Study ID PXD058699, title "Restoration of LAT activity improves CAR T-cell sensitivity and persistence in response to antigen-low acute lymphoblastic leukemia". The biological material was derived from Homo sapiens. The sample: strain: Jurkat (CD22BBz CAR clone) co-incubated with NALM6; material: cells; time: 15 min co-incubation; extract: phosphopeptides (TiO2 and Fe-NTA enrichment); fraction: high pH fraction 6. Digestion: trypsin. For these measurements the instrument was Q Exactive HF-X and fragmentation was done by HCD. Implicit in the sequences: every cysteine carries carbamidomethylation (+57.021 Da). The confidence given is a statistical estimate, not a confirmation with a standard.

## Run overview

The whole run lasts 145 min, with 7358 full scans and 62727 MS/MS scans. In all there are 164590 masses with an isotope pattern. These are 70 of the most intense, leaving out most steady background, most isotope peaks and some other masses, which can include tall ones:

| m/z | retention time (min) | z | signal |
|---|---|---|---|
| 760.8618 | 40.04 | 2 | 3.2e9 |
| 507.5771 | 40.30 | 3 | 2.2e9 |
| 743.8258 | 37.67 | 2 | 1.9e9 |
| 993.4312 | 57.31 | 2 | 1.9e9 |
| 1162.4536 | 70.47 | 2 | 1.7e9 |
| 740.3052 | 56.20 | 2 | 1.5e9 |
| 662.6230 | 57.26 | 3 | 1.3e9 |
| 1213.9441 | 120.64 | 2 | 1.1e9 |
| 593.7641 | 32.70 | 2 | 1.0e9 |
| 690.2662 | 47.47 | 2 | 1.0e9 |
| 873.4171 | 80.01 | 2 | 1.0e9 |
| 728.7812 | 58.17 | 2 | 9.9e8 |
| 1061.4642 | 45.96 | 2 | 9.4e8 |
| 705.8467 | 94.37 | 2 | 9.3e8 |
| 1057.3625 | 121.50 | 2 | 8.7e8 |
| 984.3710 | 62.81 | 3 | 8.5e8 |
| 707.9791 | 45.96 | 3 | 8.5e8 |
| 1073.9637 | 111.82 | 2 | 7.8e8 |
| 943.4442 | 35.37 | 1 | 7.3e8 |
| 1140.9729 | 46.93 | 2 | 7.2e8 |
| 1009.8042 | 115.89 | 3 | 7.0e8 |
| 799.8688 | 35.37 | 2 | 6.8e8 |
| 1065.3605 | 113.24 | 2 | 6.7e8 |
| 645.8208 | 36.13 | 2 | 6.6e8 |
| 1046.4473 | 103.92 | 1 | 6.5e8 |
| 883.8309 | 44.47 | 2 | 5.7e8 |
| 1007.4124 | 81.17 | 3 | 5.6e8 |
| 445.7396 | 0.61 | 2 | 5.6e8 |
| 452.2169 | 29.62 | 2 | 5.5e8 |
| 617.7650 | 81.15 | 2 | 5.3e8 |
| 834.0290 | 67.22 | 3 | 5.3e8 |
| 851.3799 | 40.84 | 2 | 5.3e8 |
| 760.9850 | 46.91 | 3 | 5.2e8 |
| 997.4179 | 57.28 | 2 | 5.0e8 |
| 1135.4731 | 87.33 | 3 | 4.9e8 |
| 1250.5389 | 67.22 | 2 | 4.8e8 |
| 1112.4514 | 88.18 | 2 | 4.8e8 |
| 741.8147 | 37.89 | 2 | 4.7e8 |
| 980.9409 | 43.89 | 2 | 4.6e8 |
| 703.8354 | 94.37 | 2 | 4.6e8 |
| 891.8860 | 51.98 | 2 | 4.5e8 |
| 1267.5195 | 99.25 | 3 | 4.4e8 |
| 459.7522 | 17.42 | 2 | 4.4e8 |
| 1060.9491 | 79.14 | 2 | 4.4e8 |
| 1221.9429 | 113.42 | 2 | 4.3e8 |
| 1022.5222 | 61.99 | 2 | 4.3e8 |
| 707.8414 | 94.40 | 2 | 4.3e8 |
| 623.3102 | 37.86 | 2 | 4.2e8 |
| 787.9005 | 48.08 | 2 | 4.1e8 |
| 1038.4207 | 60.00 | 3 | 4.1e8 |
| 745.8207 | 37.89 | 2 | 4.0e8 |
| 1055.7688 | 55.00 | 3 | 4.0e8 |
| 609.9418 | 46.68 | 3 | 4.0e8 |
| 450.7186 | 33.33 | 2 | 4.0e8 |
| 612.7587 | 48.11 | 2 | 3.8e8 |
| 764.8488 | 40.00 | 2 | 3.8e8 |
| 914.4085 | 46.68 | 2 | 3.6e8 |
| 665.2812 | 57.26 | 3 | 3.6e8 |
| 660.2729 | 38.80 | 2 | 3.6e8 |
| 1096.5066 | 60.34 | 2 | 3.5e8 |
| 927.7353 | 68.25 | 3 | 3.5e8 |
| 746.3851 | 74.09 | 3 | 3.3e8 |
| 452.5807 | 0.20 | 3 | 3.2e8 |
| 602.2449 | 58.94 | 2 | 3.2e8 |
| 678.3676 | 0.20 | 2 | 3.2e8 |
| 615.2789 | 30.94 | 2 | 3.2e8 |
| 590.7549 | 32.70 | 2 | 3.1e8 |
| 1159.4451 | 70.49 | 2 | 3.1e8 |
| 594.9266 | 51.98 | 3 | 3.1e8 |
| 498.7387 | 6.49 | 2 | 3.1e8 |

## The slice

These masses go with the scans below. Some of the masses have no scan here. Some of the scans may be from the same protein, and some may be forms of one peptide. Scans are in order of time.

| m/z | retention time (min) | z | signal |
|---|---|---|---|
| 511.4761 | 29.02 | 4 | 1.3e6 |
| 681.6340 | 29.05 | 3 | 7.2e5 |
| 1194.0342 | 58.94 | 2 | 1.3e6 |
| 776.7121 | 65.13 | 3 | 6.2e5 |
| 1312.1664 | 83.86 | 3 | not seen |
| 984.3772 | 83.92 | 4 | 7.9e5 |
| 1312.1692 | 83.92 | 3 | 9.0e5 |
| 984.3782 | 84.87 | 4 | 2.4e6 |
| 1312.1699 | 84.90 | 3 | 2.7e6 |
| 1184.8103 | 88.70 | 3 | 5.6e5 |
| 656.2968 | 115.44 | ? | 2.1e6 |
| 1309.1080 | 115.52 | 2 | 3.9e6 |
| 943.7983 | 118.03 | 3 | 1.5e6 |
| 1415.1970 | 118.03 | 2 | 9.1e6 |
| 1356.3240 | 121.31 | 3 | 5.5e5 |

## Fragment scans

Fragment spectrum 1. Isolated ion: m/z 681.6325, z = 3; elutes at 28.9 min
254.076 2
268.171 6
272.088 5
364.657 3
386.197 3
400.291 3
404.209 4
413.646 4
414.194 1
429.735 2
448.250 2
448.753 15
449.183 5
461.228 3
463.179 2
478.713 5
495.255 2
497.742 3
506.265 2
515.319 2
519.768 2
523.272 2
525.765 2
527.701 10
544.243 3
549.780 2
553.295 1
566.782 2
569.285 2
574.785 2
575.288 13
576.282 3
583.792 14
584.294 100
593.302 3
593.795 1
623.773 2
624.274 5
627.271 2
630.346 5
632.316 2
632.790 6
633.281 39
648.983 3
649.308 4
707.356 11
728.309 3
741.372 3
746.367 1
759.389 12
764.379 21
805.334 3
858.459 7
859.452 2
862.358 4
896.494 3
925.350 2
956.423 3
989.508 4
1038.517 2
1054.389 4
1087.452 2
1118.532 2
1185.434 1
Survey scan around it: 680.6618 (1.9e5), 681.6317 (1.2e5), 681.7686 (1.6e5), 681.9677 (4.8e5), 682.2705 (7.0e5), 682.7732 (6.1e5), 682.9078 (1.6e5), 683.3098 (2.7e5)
Fragment matches:
| m/z | ion |
|---|---|
| 364.657 | b6-98^2+ |
| 400.291 | y3 |
| 413.646 | b6^2+ |
| 414.194 | b7-98^2+ |
| 429.735 | y7^2+ |
| 463.179 | b7^2+ |
| 478.713 | b8-98^2+ |
| 495.255 | y8^2+ |
| 515.319 | y4 |
| 527.701 | b8^2+ |
| 630.346 | y5 |
| 648.983 | precursor-98^3+ |
| 728.309 | b6-98 |
| 741.372 | y6-18 |
| 759.389 | y6 |
| 858.459 | y7 |
| 925.350 | b7 |
| 956.423 | b8-98 |
| 989.508 | y8 |
| 1054.389 | b8 |
| 1087.452 | b9-98 |
| 1118.532 | y9 |
| 1185.434 | b9 |
Putative peptide: HR[+6.0201]EDS[+79.9663]DVEMVEDDSR[+6.0201]K[+4.0251], probability 99%

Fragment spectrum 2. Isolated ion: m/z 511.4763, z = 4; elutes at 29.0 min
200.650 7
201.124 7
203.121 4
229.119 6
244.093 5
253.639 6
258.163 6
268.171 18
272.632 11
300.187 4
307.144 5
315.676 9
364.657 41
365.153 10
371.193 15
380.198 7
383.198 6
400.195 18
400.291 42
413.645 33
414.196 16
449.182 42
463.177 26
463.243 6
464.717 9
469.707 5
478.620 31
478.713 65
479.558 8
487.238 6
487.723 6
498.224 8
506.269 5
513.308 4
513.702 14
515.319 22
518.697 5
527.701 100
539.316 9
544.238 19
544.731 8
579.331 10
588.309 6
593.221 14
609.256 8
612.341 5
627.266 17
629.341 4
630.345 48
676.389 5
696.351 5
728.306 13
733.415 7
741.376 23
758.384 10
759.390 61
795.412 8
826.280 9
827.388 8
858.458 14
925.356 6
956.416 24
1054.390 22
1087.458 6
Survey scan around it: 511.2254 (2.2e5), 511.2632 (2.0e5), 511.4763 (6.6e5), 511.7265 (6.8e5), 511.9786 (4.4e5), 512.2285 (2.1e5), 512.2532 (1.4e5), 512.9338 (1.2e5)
The same neutral mass as scan 1, at another charge and at about the same time. The peaks in common include scan 1's b7^2+, b8, b8^2+, y3, y4, y5, y6 and y7.
Fragment matches:
| m/z | ion |
|---|---|
| 200.650 | y3^2+ |
| 201.124 | internal-VE-28 |
| 229.119 | internal-VE |
| 258.163 | y4^2+ |
| 272.632 | b4^2+ |
| 300.187 | b2 |
| 307.144 | b5-98^2+ |
| 315.676 | y5^2+ |
| 364.657 | b6-98^2+ |
| 371.193 | y6-18^2+ |
| 380.198 | y6^2+ |
| 400.291 | y3 |
| 413.645 | b6^2+ |
| 463.177 | b7^2+ |
| 478.713 | b8-98^2+ |
| 515.319 | y4 |
| 518.697 | b8-18^2+ |
| 527.701 | b8^2+ |
| 544.238 | b9-98^2+ |
| 593.221 | b9^2+ |
| 612.341 | y5-18 |
| 630.345 | y5 |
| 728.306 | b6-98 |
| 741.376 | y6-18 |
| 759.390 | y6 |
| 826.280 | b6 |
| 858.458 | y7 |
| 925.356 | b7 |
| 956.416 | b8-98 |
| 1054.390 | b8 |
| 1087.458 | b9-98 |
Putative peptide: HR[+6.0201]EDS[+79.9663]DVEMVEDDSR[+6.0201]K[+4.0251], probability 99%

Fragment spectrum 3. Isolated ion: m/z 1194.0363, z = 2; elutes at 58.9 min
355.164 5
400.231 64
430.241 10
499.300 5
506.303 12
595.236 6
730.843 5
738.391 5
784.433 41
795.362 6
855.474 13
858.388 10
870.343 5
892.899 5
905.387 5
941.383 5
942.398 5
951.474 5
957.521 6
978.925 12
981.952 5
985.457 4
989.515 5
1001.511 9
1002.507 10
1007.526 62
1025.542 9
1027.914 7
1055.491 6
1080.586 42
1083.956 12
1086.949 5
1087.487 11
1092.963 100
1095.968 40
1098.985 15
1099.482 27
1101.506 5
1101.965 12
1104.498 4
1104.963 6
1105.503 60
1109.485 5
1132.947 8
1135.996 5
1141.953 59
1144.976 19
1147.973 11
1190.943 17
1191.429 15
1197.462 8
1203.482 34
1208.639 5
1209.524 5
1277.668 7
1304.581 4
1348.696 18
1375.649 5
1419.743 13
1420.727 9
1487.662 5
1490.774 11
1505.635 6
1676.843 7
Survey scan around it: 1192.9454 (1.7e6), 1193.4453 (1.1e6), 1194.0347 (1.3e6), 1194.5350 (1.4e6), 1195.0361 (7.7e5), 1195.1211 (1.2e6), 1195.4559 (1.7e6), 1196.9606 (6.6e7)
Fragment matches:
| m/z | ion |
|---|---|
| 355.164 | internal-EGPA |
| 400.231 | y4 |
| 499.300 | y5 |
| 595.236 | b6-18 |
| 784.433 | y8 |
| 855.474 | y9 |
| 870.343 | b9 |
| 941.383 | b10 |
| 951.474 | y21-98^2+ |
| 1080.586 | y11 |
| 1208.639 | y12 |
| 1209.524 | b13-98 |
| 1277.668 | y13-98 |
| 1348.696 | y14-98 |
| 1375.649 | y13 |
| 1419.743 | y15-98 |
| 1490.774 | y16-98 |
| 1505.635 | b16-98 |
| 1676.843 | y18-98 |
Putative peptide: EEEGPAGEAAAS[+79.9663]QPQAPTSVPGAR, probability 99%

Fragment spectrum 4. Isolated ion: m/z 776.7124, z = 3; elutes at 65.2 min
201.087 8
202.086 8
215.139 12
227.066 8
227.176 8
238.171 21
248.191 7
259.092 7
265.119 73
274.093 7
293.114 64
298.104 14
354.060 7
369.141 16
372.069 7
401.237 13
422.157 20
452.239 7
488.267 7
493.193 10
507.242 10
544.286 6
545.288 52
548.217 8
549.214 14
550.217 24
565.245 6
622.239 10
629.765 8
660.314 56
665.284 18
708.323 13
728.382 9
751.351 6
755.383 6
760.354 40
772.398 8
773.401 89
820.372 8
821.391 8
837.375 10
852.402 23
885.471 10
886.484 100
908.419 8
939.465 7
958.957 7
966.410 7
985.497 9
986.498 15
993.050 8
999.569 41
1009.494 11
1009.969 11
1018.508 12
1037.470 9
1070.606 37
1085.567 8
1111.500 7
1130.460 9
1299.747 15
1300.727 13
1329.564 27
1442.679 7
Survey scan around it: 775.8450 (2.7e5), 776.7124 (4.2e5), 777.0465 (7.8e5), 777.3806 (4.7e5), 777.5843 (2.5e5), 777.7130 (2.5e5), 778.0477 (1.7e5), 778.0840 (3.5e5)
Fragment matches:
| m/z | ion |
|---|---|
| 201.087 | internal-EA |
| 227.176 | internal-IL |
| 238.171 | y2 |
| 259.092 | internal-EE |
| 265.119 | a2 |
| 293.114 | b2 |
| 401.237 | y3 |
| 422.157 | b3 |
| 488.267 | y4 |
| 493.193 | b4 |
| 545.288 | y5 |
| 622.239 | b5 |
| 629.765 | b10^2+ |
| 660.314 | y6 |
| 665.284 | b11^2+ |
| 755.383 | y7-18 |
| 773.401 | y7 |
| 886.484 | y8 |
| 999.569 | y9 |
| 1018.508 | y18^2+ |
| 1037.470 | b18-17^2+ |
| 1070.606 | y10 |
| 1130.460 | b9 |
| 1329.564 | b11 |
Putative peptide: YEEAEK[+4.0251]DCTQAILLDGSYSK[+4.0251], probability 99%

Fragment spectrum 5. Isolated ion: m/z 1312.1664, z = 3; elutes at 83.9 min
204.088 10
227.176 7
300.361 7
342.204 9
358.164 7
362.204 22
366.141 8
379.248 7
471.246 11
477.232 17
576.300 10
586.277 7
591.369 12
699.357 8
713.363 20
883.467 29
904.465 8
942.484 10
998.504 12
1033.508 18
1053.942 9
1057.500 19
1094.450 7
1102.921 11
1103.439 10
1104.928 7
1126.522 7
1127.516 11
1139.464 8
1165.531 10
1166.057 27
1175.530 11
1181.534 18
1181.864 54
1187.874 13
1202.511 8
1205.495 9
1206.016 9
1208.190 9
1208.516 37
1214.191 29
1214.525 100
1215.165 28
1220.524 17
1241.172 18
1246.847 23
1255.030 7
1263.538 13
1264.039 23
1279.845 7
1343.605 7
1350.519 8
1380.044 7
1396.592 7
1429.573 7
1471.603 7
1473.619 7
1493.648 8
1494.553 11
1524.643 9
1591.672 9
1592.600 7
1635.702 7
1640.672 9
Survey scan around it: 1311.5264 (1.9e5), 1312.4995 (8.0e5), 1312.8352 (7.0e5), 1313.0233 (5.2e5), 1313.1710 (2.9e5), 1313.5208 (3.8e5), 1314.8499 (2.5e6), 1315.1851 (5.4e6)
Fragment matches:
| m/z | ion |
|---|---|
| 227.176 | b2 |
| 342.204 | b3 |
| 358.164 | internal-LDE |
| 362.204 | y3 |
| 471.246 | b4 |
| 477.232 | y4 |
| 576.300 | y5 |
| 699.357 | b6 |
| 713.363 | y6 |
| 883.467 | y8 |
| 942.484 | b8 |
| 998.504 | y9 |
| 1057.500 | b9 |
| 1126.522 | b10-98 |
| 1343.605 | y12 |
| 1591.672 | b13 |
Putative peptide: ILDELDKDDS[+79.9663]THES[+79.9663]LS[+79.9663]QES[+79.9663]ESEEDGIHVDSQK, probability 25%; or ILDELDKDDST[+79.9663]HES[+79.9663]LS[+79.9663]QES[+79.9663]ESEEDGIHVDSQK, probability 15%; or ILDELDKDDS[+79.9663]T[+79.9663]HES[+79.9663]LSQES[+79.9663]ESEEDGIHVDSQK, probability 10%; or ILDELDKDDS[+79.9663]T[+79.9663]HES[+79.9663]LS[+79.9663]QESESEEDGIHVDSQK, probability 10%
Positional isomers that this scan does not fully resolve.

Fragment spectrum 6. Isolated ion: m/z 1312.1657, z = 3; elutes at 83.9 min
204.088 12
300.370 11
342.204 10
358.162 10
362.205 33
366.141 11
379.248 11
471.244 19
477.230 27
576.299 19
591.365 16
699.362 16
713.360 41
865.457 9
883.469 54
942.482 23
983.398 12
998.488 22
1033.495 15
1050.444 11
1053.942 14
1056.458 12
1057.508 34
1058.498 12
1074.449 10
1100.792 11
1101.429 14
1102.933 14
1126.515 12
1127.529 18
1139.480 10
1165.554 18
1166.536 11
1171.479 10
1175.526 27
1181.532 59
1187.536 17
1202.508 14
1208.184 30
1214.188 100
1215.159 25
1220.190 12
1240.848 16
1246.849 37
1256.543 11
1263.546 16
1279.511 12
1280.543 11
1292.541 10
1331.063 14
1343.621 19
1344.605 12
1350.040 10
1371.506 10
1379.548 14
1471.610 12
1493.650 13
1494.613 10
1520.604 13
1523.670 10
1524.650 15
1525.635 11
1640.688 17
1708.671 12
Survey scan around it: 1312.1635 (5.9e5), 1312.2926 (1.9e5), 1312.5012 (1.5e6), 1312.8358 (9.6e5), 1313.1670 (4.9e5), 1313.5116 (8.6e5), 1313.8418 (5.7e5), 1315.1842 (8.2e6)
Fragment matches:
| m/z | ion |
|---|---|
| 342.204 | b3 |
| 358.162 | internal-LDE |
| 362.205 | y3 |
| 471.244 | b4 |
| 477.230 | y4 |
| 576.299 | y5 |
| 699.362 | b6 |
| 713.360 | y6 |
| 865.457 | y8-18 |
| 883.469 | y8 |
| 942.482 | b8 |
| 983.398 | y17-98^2+ |
| 998.488 | y9 |
| 1057.508 | b9 |
| 1126.515 | b10-98 |
| 1127.529 | y10 |
| 1279.511 | precursor-98^3+ |
| 1343.621 | y12 |
Putative peptide: ILDELDKDDS[+79.9663]THES[+79.9663]LS[+79.9663]QES[+79.9663]ESEEDGIHVDSQK, probability 35%; or ILDELDKDDST[+79.9663]HES[+79.9663]LS[+79.9663]QES[+79.9663]ESEEDGIHVDSQK, probability 20%; or ILDELDKDDS[+79.9663]T[+79.9663]HESLS[+79.9663]QES[+79.9663]ESEEDGIHVDSQK, probability 15%
Positional isomers that this scan does not fully resolve.

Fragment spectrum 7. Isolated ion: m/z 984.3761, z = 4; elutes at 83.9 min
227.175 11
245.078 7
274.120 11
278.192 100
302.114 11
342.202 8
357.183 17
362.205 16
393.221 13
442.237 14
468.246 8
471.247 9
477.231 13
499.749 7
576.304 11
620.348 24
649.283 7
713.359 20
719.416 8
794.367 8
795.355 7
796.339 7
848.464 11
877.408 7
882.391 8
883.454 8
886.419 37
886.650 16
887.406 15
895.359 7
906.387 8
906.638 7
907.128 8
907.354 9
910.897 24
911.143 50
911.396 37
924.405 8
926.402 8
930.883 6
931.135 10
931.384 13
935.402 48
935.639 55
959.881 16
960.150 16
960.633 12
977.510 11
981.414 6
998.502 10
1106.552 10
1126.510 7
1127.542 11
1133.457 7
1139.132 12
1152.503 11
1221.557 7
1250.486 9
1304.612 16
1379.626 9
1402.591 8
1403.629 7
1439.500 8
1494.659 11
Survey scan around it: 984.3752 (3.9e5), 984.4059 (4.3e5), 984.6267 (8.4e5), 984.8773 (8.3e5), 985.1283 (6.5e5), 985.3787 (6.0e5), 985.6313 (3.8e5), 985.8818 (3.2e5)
Fragment matches:
| m/z | ion |
|---|---|
| 227.175 | b2 |
| 342.202 | b3 |
| 357.183 | y6^2+ |
| 362.205 | y3 |
| 442.237 | y8^2+ |
| 471.247 | b4 |
| 477.231 | y4 |
| 499.749 | y9^2+ |
| 576.304 | y5 |
| 713.359 | y6 |
| 796.339 | b13^2+ |
| 883.454 | y8 |
| 930.883 | b16-98^2+ |
| 931.384 | b16-98^2+ isotope |
| 959.881 | precursor-98^4+ |
| 998.502 | y9 |
| 1126.510 | b10-98 |
| 1127.542 | y10 |
| 1439.500 | y23^2+ |
Putative peptide: ILDELDKDDS[+79.9663]THESLS[+79.9663]QES[+79.9663]ES[+79.9663]EEDGIHVDSQK, probability 10%; or ILDELDKDDS[+79.9663]THES[+79.9663]LS[+79.9663]QES[+79.9663]ESEEDGIHVDSQK, probability 10%; or ILDELDKDDS[+79.9663]THES[+79.9663]LS[+79.9663]QESES[+79.9663]EEDGIHVDSQK, probability 10%; or ILDELDKDDS[+79.9663]THES[+79.9663]LSQES[+79.9663]ES[+79.9663]EEDGIHVDSQK, probability 5%
Positional isomers that this scan does not fully resolve.

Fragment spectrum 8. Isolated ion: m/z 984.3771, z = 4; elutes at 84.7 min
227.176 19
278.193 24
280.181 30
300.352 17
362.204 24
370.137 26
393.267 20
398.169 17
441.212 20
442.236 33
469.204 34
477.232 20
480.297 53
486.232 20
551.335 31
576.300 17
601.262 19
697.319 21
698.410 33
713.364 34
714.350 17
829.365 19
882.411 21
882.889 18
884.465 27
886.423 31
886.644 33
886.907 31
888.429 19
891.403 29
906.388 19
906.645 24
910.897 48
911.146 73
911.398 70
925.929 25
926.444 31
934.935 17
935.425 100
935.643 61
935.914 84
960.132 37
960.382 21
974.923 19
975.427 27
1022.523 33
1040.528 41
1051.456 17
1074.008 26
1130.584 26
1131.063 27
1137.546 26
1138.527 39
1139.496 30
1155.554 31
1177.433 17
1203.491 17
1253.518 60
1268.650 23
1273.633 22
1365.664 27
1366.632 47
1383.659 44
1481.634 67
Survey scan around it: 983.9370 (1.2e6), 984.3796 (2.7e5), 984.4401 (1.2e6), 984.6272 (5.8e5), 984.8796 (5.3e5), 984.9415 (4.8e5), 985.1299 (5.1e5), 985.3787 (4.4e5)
Fragment matches:
| m/z | ion |
|---|---|
| 227.176 | b2 |
| 362.204 | y3 |
| 442.236 | y8^2+ |
| 477.232 | y4 |
| 576.300 | y5 |
| 713.364 | y6 |
Putative peptide: ILDELDKDDS[+79.9663]THES[+79.9663]LS[+79.9663]QES[+79.9663]ESEEDGIHVDSQK, probability 5%; or ILDELDKDDS[+79.9663]THESLS[+79.9663]QES[+79.9663]ES[+79.9663]EEDGIHVDSQK, probability 5%; or ILDELDKDDS[+79.9663]THES[+79.9663]LS[+79.9663]QESES[+79.9663]EEDGIHVDSQK, probability 5%; or ILDELDKDDS[+79.9663]THES[+79.9663]LSQES[+79.9663]ES[+79.9663]EEDGIHVDSQK, probability 5%
Positional isomers that this scan does not fully resolve.

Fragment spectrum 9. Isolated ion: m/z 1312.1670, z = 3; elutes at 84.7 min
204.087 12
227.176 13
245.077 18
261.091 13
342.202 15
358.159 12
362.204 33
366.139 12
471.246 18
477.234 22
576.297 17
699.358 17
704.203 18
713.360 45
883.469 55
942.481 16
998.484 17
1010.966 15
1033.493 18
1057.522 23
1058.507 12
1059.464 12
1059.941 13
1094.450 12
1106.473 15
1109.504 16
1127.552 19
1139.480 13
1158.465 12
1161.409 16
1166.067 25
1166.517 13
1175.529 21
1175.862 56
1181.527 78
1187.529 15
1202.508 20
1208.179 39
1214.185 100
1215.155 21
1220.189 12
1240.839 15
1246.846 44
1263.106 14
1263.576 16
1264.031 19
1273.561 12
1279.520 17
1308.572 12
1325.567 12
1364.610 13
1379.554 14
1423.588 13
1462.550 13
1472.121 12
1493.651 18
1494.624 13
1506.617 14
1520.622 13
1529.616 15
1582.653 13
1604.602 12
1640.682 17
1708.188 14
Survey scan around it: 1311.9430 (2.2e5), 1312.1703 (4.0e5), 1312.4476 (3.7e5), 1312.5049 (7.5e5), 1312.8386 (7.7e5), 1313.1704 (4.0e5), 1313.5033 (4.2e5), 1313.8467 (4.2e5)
Fragment matches:
| m/z | ion |
|---|---|
| 227.176 | b2 |
| 342.202 | b3 |
| 358.159 | internal-LDE |
| 362.204 | y3 |
| 471.246 | b4 |
| 477.234 | y4 |
| 576.297 | y5 |
| 699.358 | b6 |
| 713.360 | y6 |
| 883.469 | y8 |
| 942.481 | b8 |
| 998.484 | y9 |
| 1057.522 | b9 |
| 1059.464 | b18-98^2+ |
| 1109.504 | y10-18 |
| 1127.552 | y10 |
| 1279.520 | precursor-98^3+ |
| 1423.588 | y12 |
| 1493.651 | b13-18 |
Putative peptide: ILDELDKDDSTHES[+79.9663]LS[+79.9663]QES[+79.9663]ES[+79.9663]EEDGIHVDSQK, probability 10%; or ILDELDKDDS[+79.9663]THES[+79.9663]LSQES[+79.9663]ES[+79.9663]EEDGIHVDSQK, probability 10%; or ILDELDKDDS[+79.9663]THESLS[+79.9663]QES[+79.9663]ES[+79.9663]EEDGIHVDSQK, probability 10%; or ILDELDKDDS[+79.9663]THES[+79.9663]LS[+79.9663]QESES[+79.9663]EEDGIHVDSQK, probability 10%
Positional isomers that this scan does not fully resolve.

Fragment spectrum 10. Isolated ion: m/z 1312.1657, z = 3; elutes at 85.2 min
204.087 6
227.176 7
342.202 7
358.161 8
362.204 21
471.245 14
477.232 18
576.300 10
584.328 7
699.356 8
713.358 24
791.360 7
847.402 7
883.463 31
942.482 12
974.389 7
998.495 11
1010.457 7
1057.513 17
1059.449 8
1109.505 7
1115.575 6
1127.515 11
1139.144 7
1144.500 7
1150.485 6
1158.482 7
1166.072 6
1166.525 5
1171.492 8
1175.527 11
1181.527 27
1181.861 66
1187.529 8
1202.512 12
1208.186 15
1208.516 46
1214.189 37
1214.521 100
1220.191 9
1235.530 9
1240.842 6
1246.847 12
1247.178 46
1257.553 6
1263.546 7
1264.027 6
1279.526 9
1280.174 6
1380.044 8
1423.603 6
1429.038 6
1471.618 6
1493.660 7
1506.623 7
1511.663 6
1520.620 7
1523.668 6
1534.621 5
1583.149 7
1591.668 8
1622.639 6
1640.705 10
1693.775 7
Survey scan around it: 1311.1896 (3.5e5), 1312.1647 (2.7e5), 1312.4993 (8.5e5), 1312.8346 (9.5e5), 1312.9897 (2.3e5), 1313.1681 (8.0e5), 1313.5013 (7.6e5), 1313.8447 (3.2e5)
Fragment matches:
| m/z | ion |
|---|---|
| 227.176 | b2 |
| 342.202 | b3 |
| 358.161 | internal-LDE |
| 362.204 | y3 |
| 471.245 | b4 |
| 477.232 | y4 |
| 576.300 | y5 |
| 584.328 | b5 |
| 699.356 | b6 |
| 713.358 | y6 |
| 847.402 | b15-98^2+ |
| 883.463 | y8 |
| 942.482 | b8 |
| 998.495 | y9 |
| 1057.513 | b9 |
| 1059.449 | b18-98^2+ |
| 1534.621 | y13-18 |
| 1591.668 | b13 |
| 1693.775 | b15-98 |
Putative peptide: ILDELDKDDS[+79.9663]THESLS[+79.9663]QES[+79.9663]ES[+79.9663]EEDGIHVDSQK, probability 30%; or ILDELDKDDSTHES[+79.9663]LS[+79.9663]QES[+79.9663]ES[+79.9663]EEDGIHVDSQK, probability 30%; or ILDELDKDDST[+79.9663]HESLS[+79.9663]QES[+79.9663]ES[+79.9663]EEDGIHVDSQK, probability 20%; or ILDELDKDDS[+79.9663]THES[+79.9663]LSQES[+79.9663]ES[+79.9663]EEDGIHVDSQK, probability 5%
Positional isomers that this scan does not fully resolve.

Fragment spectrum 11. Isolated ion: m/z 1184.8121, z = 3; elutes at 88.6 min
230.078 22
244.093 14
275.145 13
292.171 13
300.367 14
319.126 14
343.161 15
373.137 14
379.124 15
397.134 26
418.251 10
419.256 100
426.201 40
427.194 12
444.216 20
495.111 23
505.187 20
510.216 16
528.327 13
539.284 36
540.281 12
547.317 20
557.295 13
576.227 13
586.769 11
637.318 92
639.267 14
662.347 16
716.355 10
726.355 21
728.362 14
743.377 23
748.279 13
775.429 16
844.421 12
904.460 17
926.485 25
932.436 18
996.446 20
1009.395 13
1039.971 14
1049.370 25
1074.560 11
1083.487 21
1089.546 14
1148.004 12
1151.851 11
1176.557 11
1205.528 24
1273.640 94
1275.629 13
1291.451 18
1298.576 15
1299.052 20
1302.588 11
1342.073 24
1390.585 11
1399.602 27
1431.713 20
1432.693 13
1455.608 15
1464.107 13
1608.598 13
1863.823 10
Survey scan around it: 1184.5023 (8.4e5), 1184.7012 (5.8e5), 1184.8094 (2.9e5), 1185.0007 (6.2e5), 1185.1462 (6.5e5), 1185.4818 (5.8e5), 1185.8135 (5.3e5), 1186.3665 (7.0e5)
Fragment matches:
| m/z | ion |
|---|---|
| 343.161 | internal-GTPS |
| 495.111 | b4-18 |
| 528.327 | y4 |
| 637.318 | y11^2+ |
| 716.355 | y13^2+ |
| 926.485 | y8 |
| 932.436 | y17^2+ |
| 996.446 | y19^2+ |
| 1039.971 | y20^2+ |
| 1083.487 | y21^2+ |
| 1089.546 | y9 |
| 1148.004 | y22^2+ |
| 1176.557 | y10 |
| 1205.528 | y23^2+ |
| 1273.640 | y11 |
| 1298.576 | y24^2+ |
| 1342.073 | y25^2+ |
| 1390.585 | y26-18^2+ |
| 1399.602 | y26^2+ |
| 1431.713 | y13 |
| 1455.608 | y27-17^2+ |
| 1464.107 | y27^2+ |
| 1863.823 | y17 |
Putative peptide: ETS[+79.9663]DLEDSWDESSGAGCSQGTPSYSSSHSLFR[+6.0201], probability 55%; or ET[+79.9663]SDLEDSWDESSGAGCSQGTPSYSSSHSLFR[+6.0201], probability 45%
Positional isomers that this scan does not fully resolve.

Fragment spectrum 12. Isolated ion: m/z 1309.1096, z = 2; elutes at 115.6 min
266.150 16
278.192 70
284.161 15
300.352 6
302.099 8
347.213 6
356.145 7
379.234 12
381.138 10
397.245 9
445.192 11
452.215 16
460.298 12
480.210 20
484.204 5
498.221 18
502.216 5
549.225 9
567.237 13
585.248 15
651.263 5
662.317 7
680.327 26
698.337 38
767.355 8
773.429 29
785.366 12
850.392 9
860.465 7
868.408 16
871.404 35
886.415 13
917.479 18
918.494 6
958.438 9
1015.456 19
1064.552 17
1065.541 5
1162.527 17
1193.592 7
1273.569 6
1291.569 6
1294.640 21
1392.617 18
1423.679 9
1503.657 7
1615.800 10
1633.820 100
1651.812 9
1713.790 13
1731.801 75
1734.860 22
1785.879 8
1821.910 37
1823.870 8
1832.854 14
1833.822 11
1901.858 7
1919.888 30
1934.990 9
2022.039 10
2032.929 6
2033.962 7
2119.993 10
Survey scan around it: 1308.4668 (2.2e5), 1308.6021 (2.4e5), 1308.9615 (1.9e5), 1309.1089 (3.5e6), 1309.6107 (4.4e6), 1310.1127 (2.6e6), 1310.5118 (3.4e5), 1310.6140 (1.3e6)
Fragment matches:
| m/z | ion |
|---|---|
| 266.150 | internal-PVS-18 |
| 278.192 | y2 |
| 284.161 | internal-PVS |
| 302.099 | b3 |
| 347.213 | y3-98 |
| 381.138 | b4-18 |
| 397.245 | internal-PVSL |
| 445.192 | y3 |
| 460.298 | y4-98 |
| 480.210 | b5-18 |
| 498.221 | b5 |
| 567.237 | b6-18 |
| 585.248 | b6 |
| 680.327 | b7-18 |
| 698.337 | b7 |
| 767.355 | b8-18 |
| 773.429 | y7-98 |
| 785.366 | b8 |
| 860.465 | y8-98 |
| 868.408 | b9-18 |
| 871.404 | y7 |
| 886.415 | b9 |
| 917.479 | y9-98 |
| 958.438 | y8 |
| 1015.456 | y9 |
| 1064.552 | y10-98 |
| 1162.527 | y10 |
| 1193.592 | y11-98 |
| 1273.569 | y11-18 |
| 1291.569 | y11 |
| 1294.640 | y12-98 |
| 1392.617 | y12 |
| 1423.679 | y13-98 |
| 1503.657 | y13-18 |
| 1633.820 | y15-98 |
| 1713.790 | y15-18 |
| 1731.801 | y15 |
| 1734.860 | y16-98 |
| 1821.910 | y17-98 |
| 1832.854 | y16 |
| 1901.858 | y17-18 |
| 1919.888 | y17 |
| 1934.990 | y18-98 |
| 2119.993 | y19 |
Putative peptide: EGDPVSLSTPLETEFGSPSELS[+79.9663]PR[+6.0201], probability 99%

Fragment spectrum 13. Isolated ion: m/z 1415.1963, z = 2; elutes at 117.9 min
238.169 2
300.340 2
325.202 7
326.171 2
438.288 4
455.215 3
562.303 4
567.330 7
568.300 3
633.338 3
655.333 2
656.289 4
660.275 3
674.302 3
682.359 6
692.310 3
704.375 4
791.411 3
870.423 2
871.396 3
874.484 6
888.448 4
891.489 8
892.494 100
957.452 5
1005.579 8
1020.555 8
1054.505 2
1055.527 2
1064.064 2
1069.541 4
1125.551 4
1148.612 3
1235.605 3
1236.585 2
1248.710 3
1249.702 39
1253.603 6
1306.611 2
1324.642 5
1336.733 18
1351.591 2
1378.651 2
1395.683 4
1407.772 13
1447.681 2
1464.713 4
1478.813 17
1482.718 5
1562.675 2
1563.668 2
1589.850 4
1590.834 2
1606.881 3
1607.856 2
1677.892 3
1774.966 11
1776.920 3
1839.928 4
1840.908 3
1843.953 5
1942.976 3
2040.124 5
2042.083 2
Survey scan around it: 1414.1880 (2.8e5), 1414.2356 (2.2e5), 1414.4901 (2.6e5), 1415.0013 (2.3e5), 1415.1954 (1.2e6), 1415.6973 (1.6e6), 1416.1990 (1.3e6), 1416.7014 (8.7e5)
Fragment matches:
| m/z | ion |
|---|---|
| 238.169 | y2 |
| 325.202 | y3 |
| 326.171 | internal-PLD |
| 438.288 | y4 |
| 455.215 | internal-PLDE |
| 567.330 | y5 |
| 568.300 | internal-PLDEL |
| 655.333 | internal-PLDELS |
| 660.275 | internal-PVS[+79.9663]PAQ |
| 674.302 | b7-18 |
| 682.359 | y6 |
| 692.310 | b7 |
| 870.423 | b9-18 |
| 874.484 | y8-18 |
| 892.494 | y8 |
| 957.452 | b10-98 |
| 1005.579 | y9 |
| 1020.555 | y20-98^2+ |
| 1054.505 | b11-98 |
| 1064.064 | y21-98^2+ |
| 1069.541 | y20^2+ |
| 1125.551 | b12-98 |
| 1249.702 | y11 |
| 1253.603 | b13-98 |
| 1324.642 | b14-98 |
| 1336.733 | y12 |
| 1351.591 | b13 |
| 1395.683 | b15-98 |
| 1407.772 | y13 |
| 1478.813 | y14 |
| 1482.718 | b16-98 |
| 1562.675 | b16-18 |
| 1563.668 | b16-17 |
| 1589.850 | y15-17 |
| 1606.881 | y15 |
| 1677.892 | y16 |
| 1774.966 | y17 |
| 1839.928 | b19-98 |
| 2040.124 | y20-98 |
Putative peptide: VSTTTDSPVS[+79.9663]PAQAASPFIPLDELSSK[+4.0251], probability 99%

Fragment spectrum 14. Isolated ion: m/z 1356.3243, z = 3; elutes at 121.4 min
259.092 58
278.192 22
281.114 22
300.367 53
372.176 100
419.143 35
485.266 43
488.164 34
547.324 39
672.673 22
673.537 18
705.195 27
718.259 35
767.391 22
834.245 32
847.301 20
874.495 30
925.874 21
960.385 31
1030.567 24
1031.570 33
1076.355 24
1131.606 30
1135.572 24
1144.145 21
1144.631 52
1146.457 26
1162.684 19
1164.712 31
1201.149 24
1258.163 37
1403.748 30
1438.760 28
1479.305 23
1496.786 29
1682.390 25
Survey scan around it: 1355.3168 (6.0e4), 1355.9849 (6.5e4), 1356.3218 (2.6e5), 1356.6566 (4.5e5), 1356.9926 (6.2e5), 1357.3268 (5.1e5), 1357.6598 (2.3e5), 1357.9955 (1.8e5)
Fragment matches:
| m/z | ion |
|---|---|
| 259.092 | b2 |
| 372.176 | b3 |
| 419.143 | y4-98 |
| 485.266 | b4 |
| 547.324 | internal-PM[+15.9949]GLK[+4.0251] |
| 705.195 | y6 |
| 834.245 | y7 |
| 874.495 | b16^2+ |
| 1031.570 | b9 |
| 1076.355 | y9 |
Putative peptide: EELLK[+4.0251]PM[+15.9949]GLK[+4.0251]PDGTITPLEEALNQYSVIEETSS[+79.9663]DTD, probability 50%; or EELLK[+4.0251]PM[+15.9949]GLK[+4.0251]PDGTITPLEEALNQYSVIEETS[+79.9663]SDTD, probability 15%; or EELLK[+4.0251]PM[+15.9949]GLK[+4.0251]PDGTITPLEEALNQYSVIEETSSDT[+79.9663]D, probability 10%; or EELLK[+4.0251]PM[+15.9949]GLK[+4.0251]PDGTITPLEEALNQYSVIEET[+79.9663]SSDTD, probability 5%
Positional isomers that this scan does not fully resolve.

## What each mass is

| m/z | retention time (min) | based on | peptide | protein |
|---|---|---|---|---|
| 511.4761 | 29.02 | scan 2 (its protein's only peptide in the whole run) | HR[+6.0201]EDS[+79.9663]DVEMVEDDSR[+6.0201]K[+4.0251] | MLH1 (rests on one peptide) |
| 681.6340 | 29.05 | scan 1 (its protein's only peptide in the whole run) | HR[+6.0201]EDS[+79.9663]DVEMVEDDSR[+6.0201]K[+4.0251] | MLH1 (rests on one peptide) |
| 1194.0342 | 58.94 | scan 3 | EEEGPAGEAAAS[+79.9663]QPQAPTSVPGAR | POLE4 |
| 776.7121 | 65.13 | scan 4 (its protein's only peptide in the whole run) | YEEAEK[+4.0251]DCTQAILLDGSYSK[+4.0251] | RPAP3 (rests on one peptide) |
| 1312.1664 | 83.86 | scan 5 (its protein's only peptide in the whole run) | ILDELDKDDS[+79.9663]THES[+79.9663]LS[+79.9663]QES[+79.9663]ESEEDGIHVDSQK (only a guess) | RPAP3, if the peptide is right (rests on one peptide) |
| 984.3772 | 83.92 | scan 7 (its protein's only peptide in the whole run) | ILDELDKDDS[+79.9663]THESLS[+79.9663]QES[+79.9663]ES[+79.9663]EEDGIHVDSQK (only a guess) | RPAP3, if the peptide is right (rests on one peptide) |
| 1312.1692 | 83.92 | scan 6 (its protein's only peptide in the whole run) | ILDELDKDDS[+79.9663]THES[+79.9663]LS[+79.9663]QES[+79.9663]ESEEDGIHVDSQK (only a guess) | RPAP3, if the peptide is right (rests on one peptide) |
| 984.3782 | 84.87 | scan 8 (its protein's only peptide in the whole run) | ILDELDKDDS[+79.9663]THES[+79.9663]LS[+79.9663]QES[+79.9663]ESEEDGIHVDSQK (only a guess) | RPAP3, if the peptide is right (rests on one peptide) |
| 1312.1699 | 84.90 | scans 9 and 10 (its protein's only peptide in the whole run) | ILDELDKDDS[+79.9663]THESLS[+79.9663]QES[+79.9663]ES[+79.9663]EEDGIHVDSQK (site uncertain) | RPAP3 (rests on one peptide) |
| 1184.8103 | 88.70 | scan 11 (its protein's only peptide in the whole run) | ETS[+79.9663]DLEDSWDESSGAGCSQGTPSYSSSHSLFR[+6.0201] (site uncertain) | MSANTD7 (rests on one peptide) |
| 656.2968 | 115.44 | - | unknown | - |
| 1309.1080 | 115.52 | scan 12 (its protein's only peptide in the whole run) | EGDPVSLSTPLETEFGSPSELS[+79.9663]PR[+6.0201] | WRAP53 (rests on one peptide) |
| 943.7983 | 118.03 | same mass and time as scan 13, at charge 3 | VSTTTDSPVS[+79.9663]PAQAASPFIPLDELSSK[+4.0251] | PABIR1 |
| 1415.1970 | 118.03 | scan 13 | VSTTTDSPVS[+79.9663]PAQAASPFIPLDELSSK[+4.0251] | PABIR1 |
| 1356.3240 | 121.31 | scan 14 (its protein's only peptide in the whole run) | EELLK[+4.0251]PM[+15.9949]GLK[+4.0251]PDGTITPLEEALNQYSVIEETSS[+79.9663]DTD (site uncertain) | RIC8B (rests on one peptide) |

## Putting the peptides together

- Scans 4 and 10: 2 peptides of RNA polymerase II-associated protein 3 (RPAP3, Q9H6T3). These scans cover residues 101-132 and 332-351 of its 665 residues. Scans 5, 6, 7, 8 and 9 may belong here too.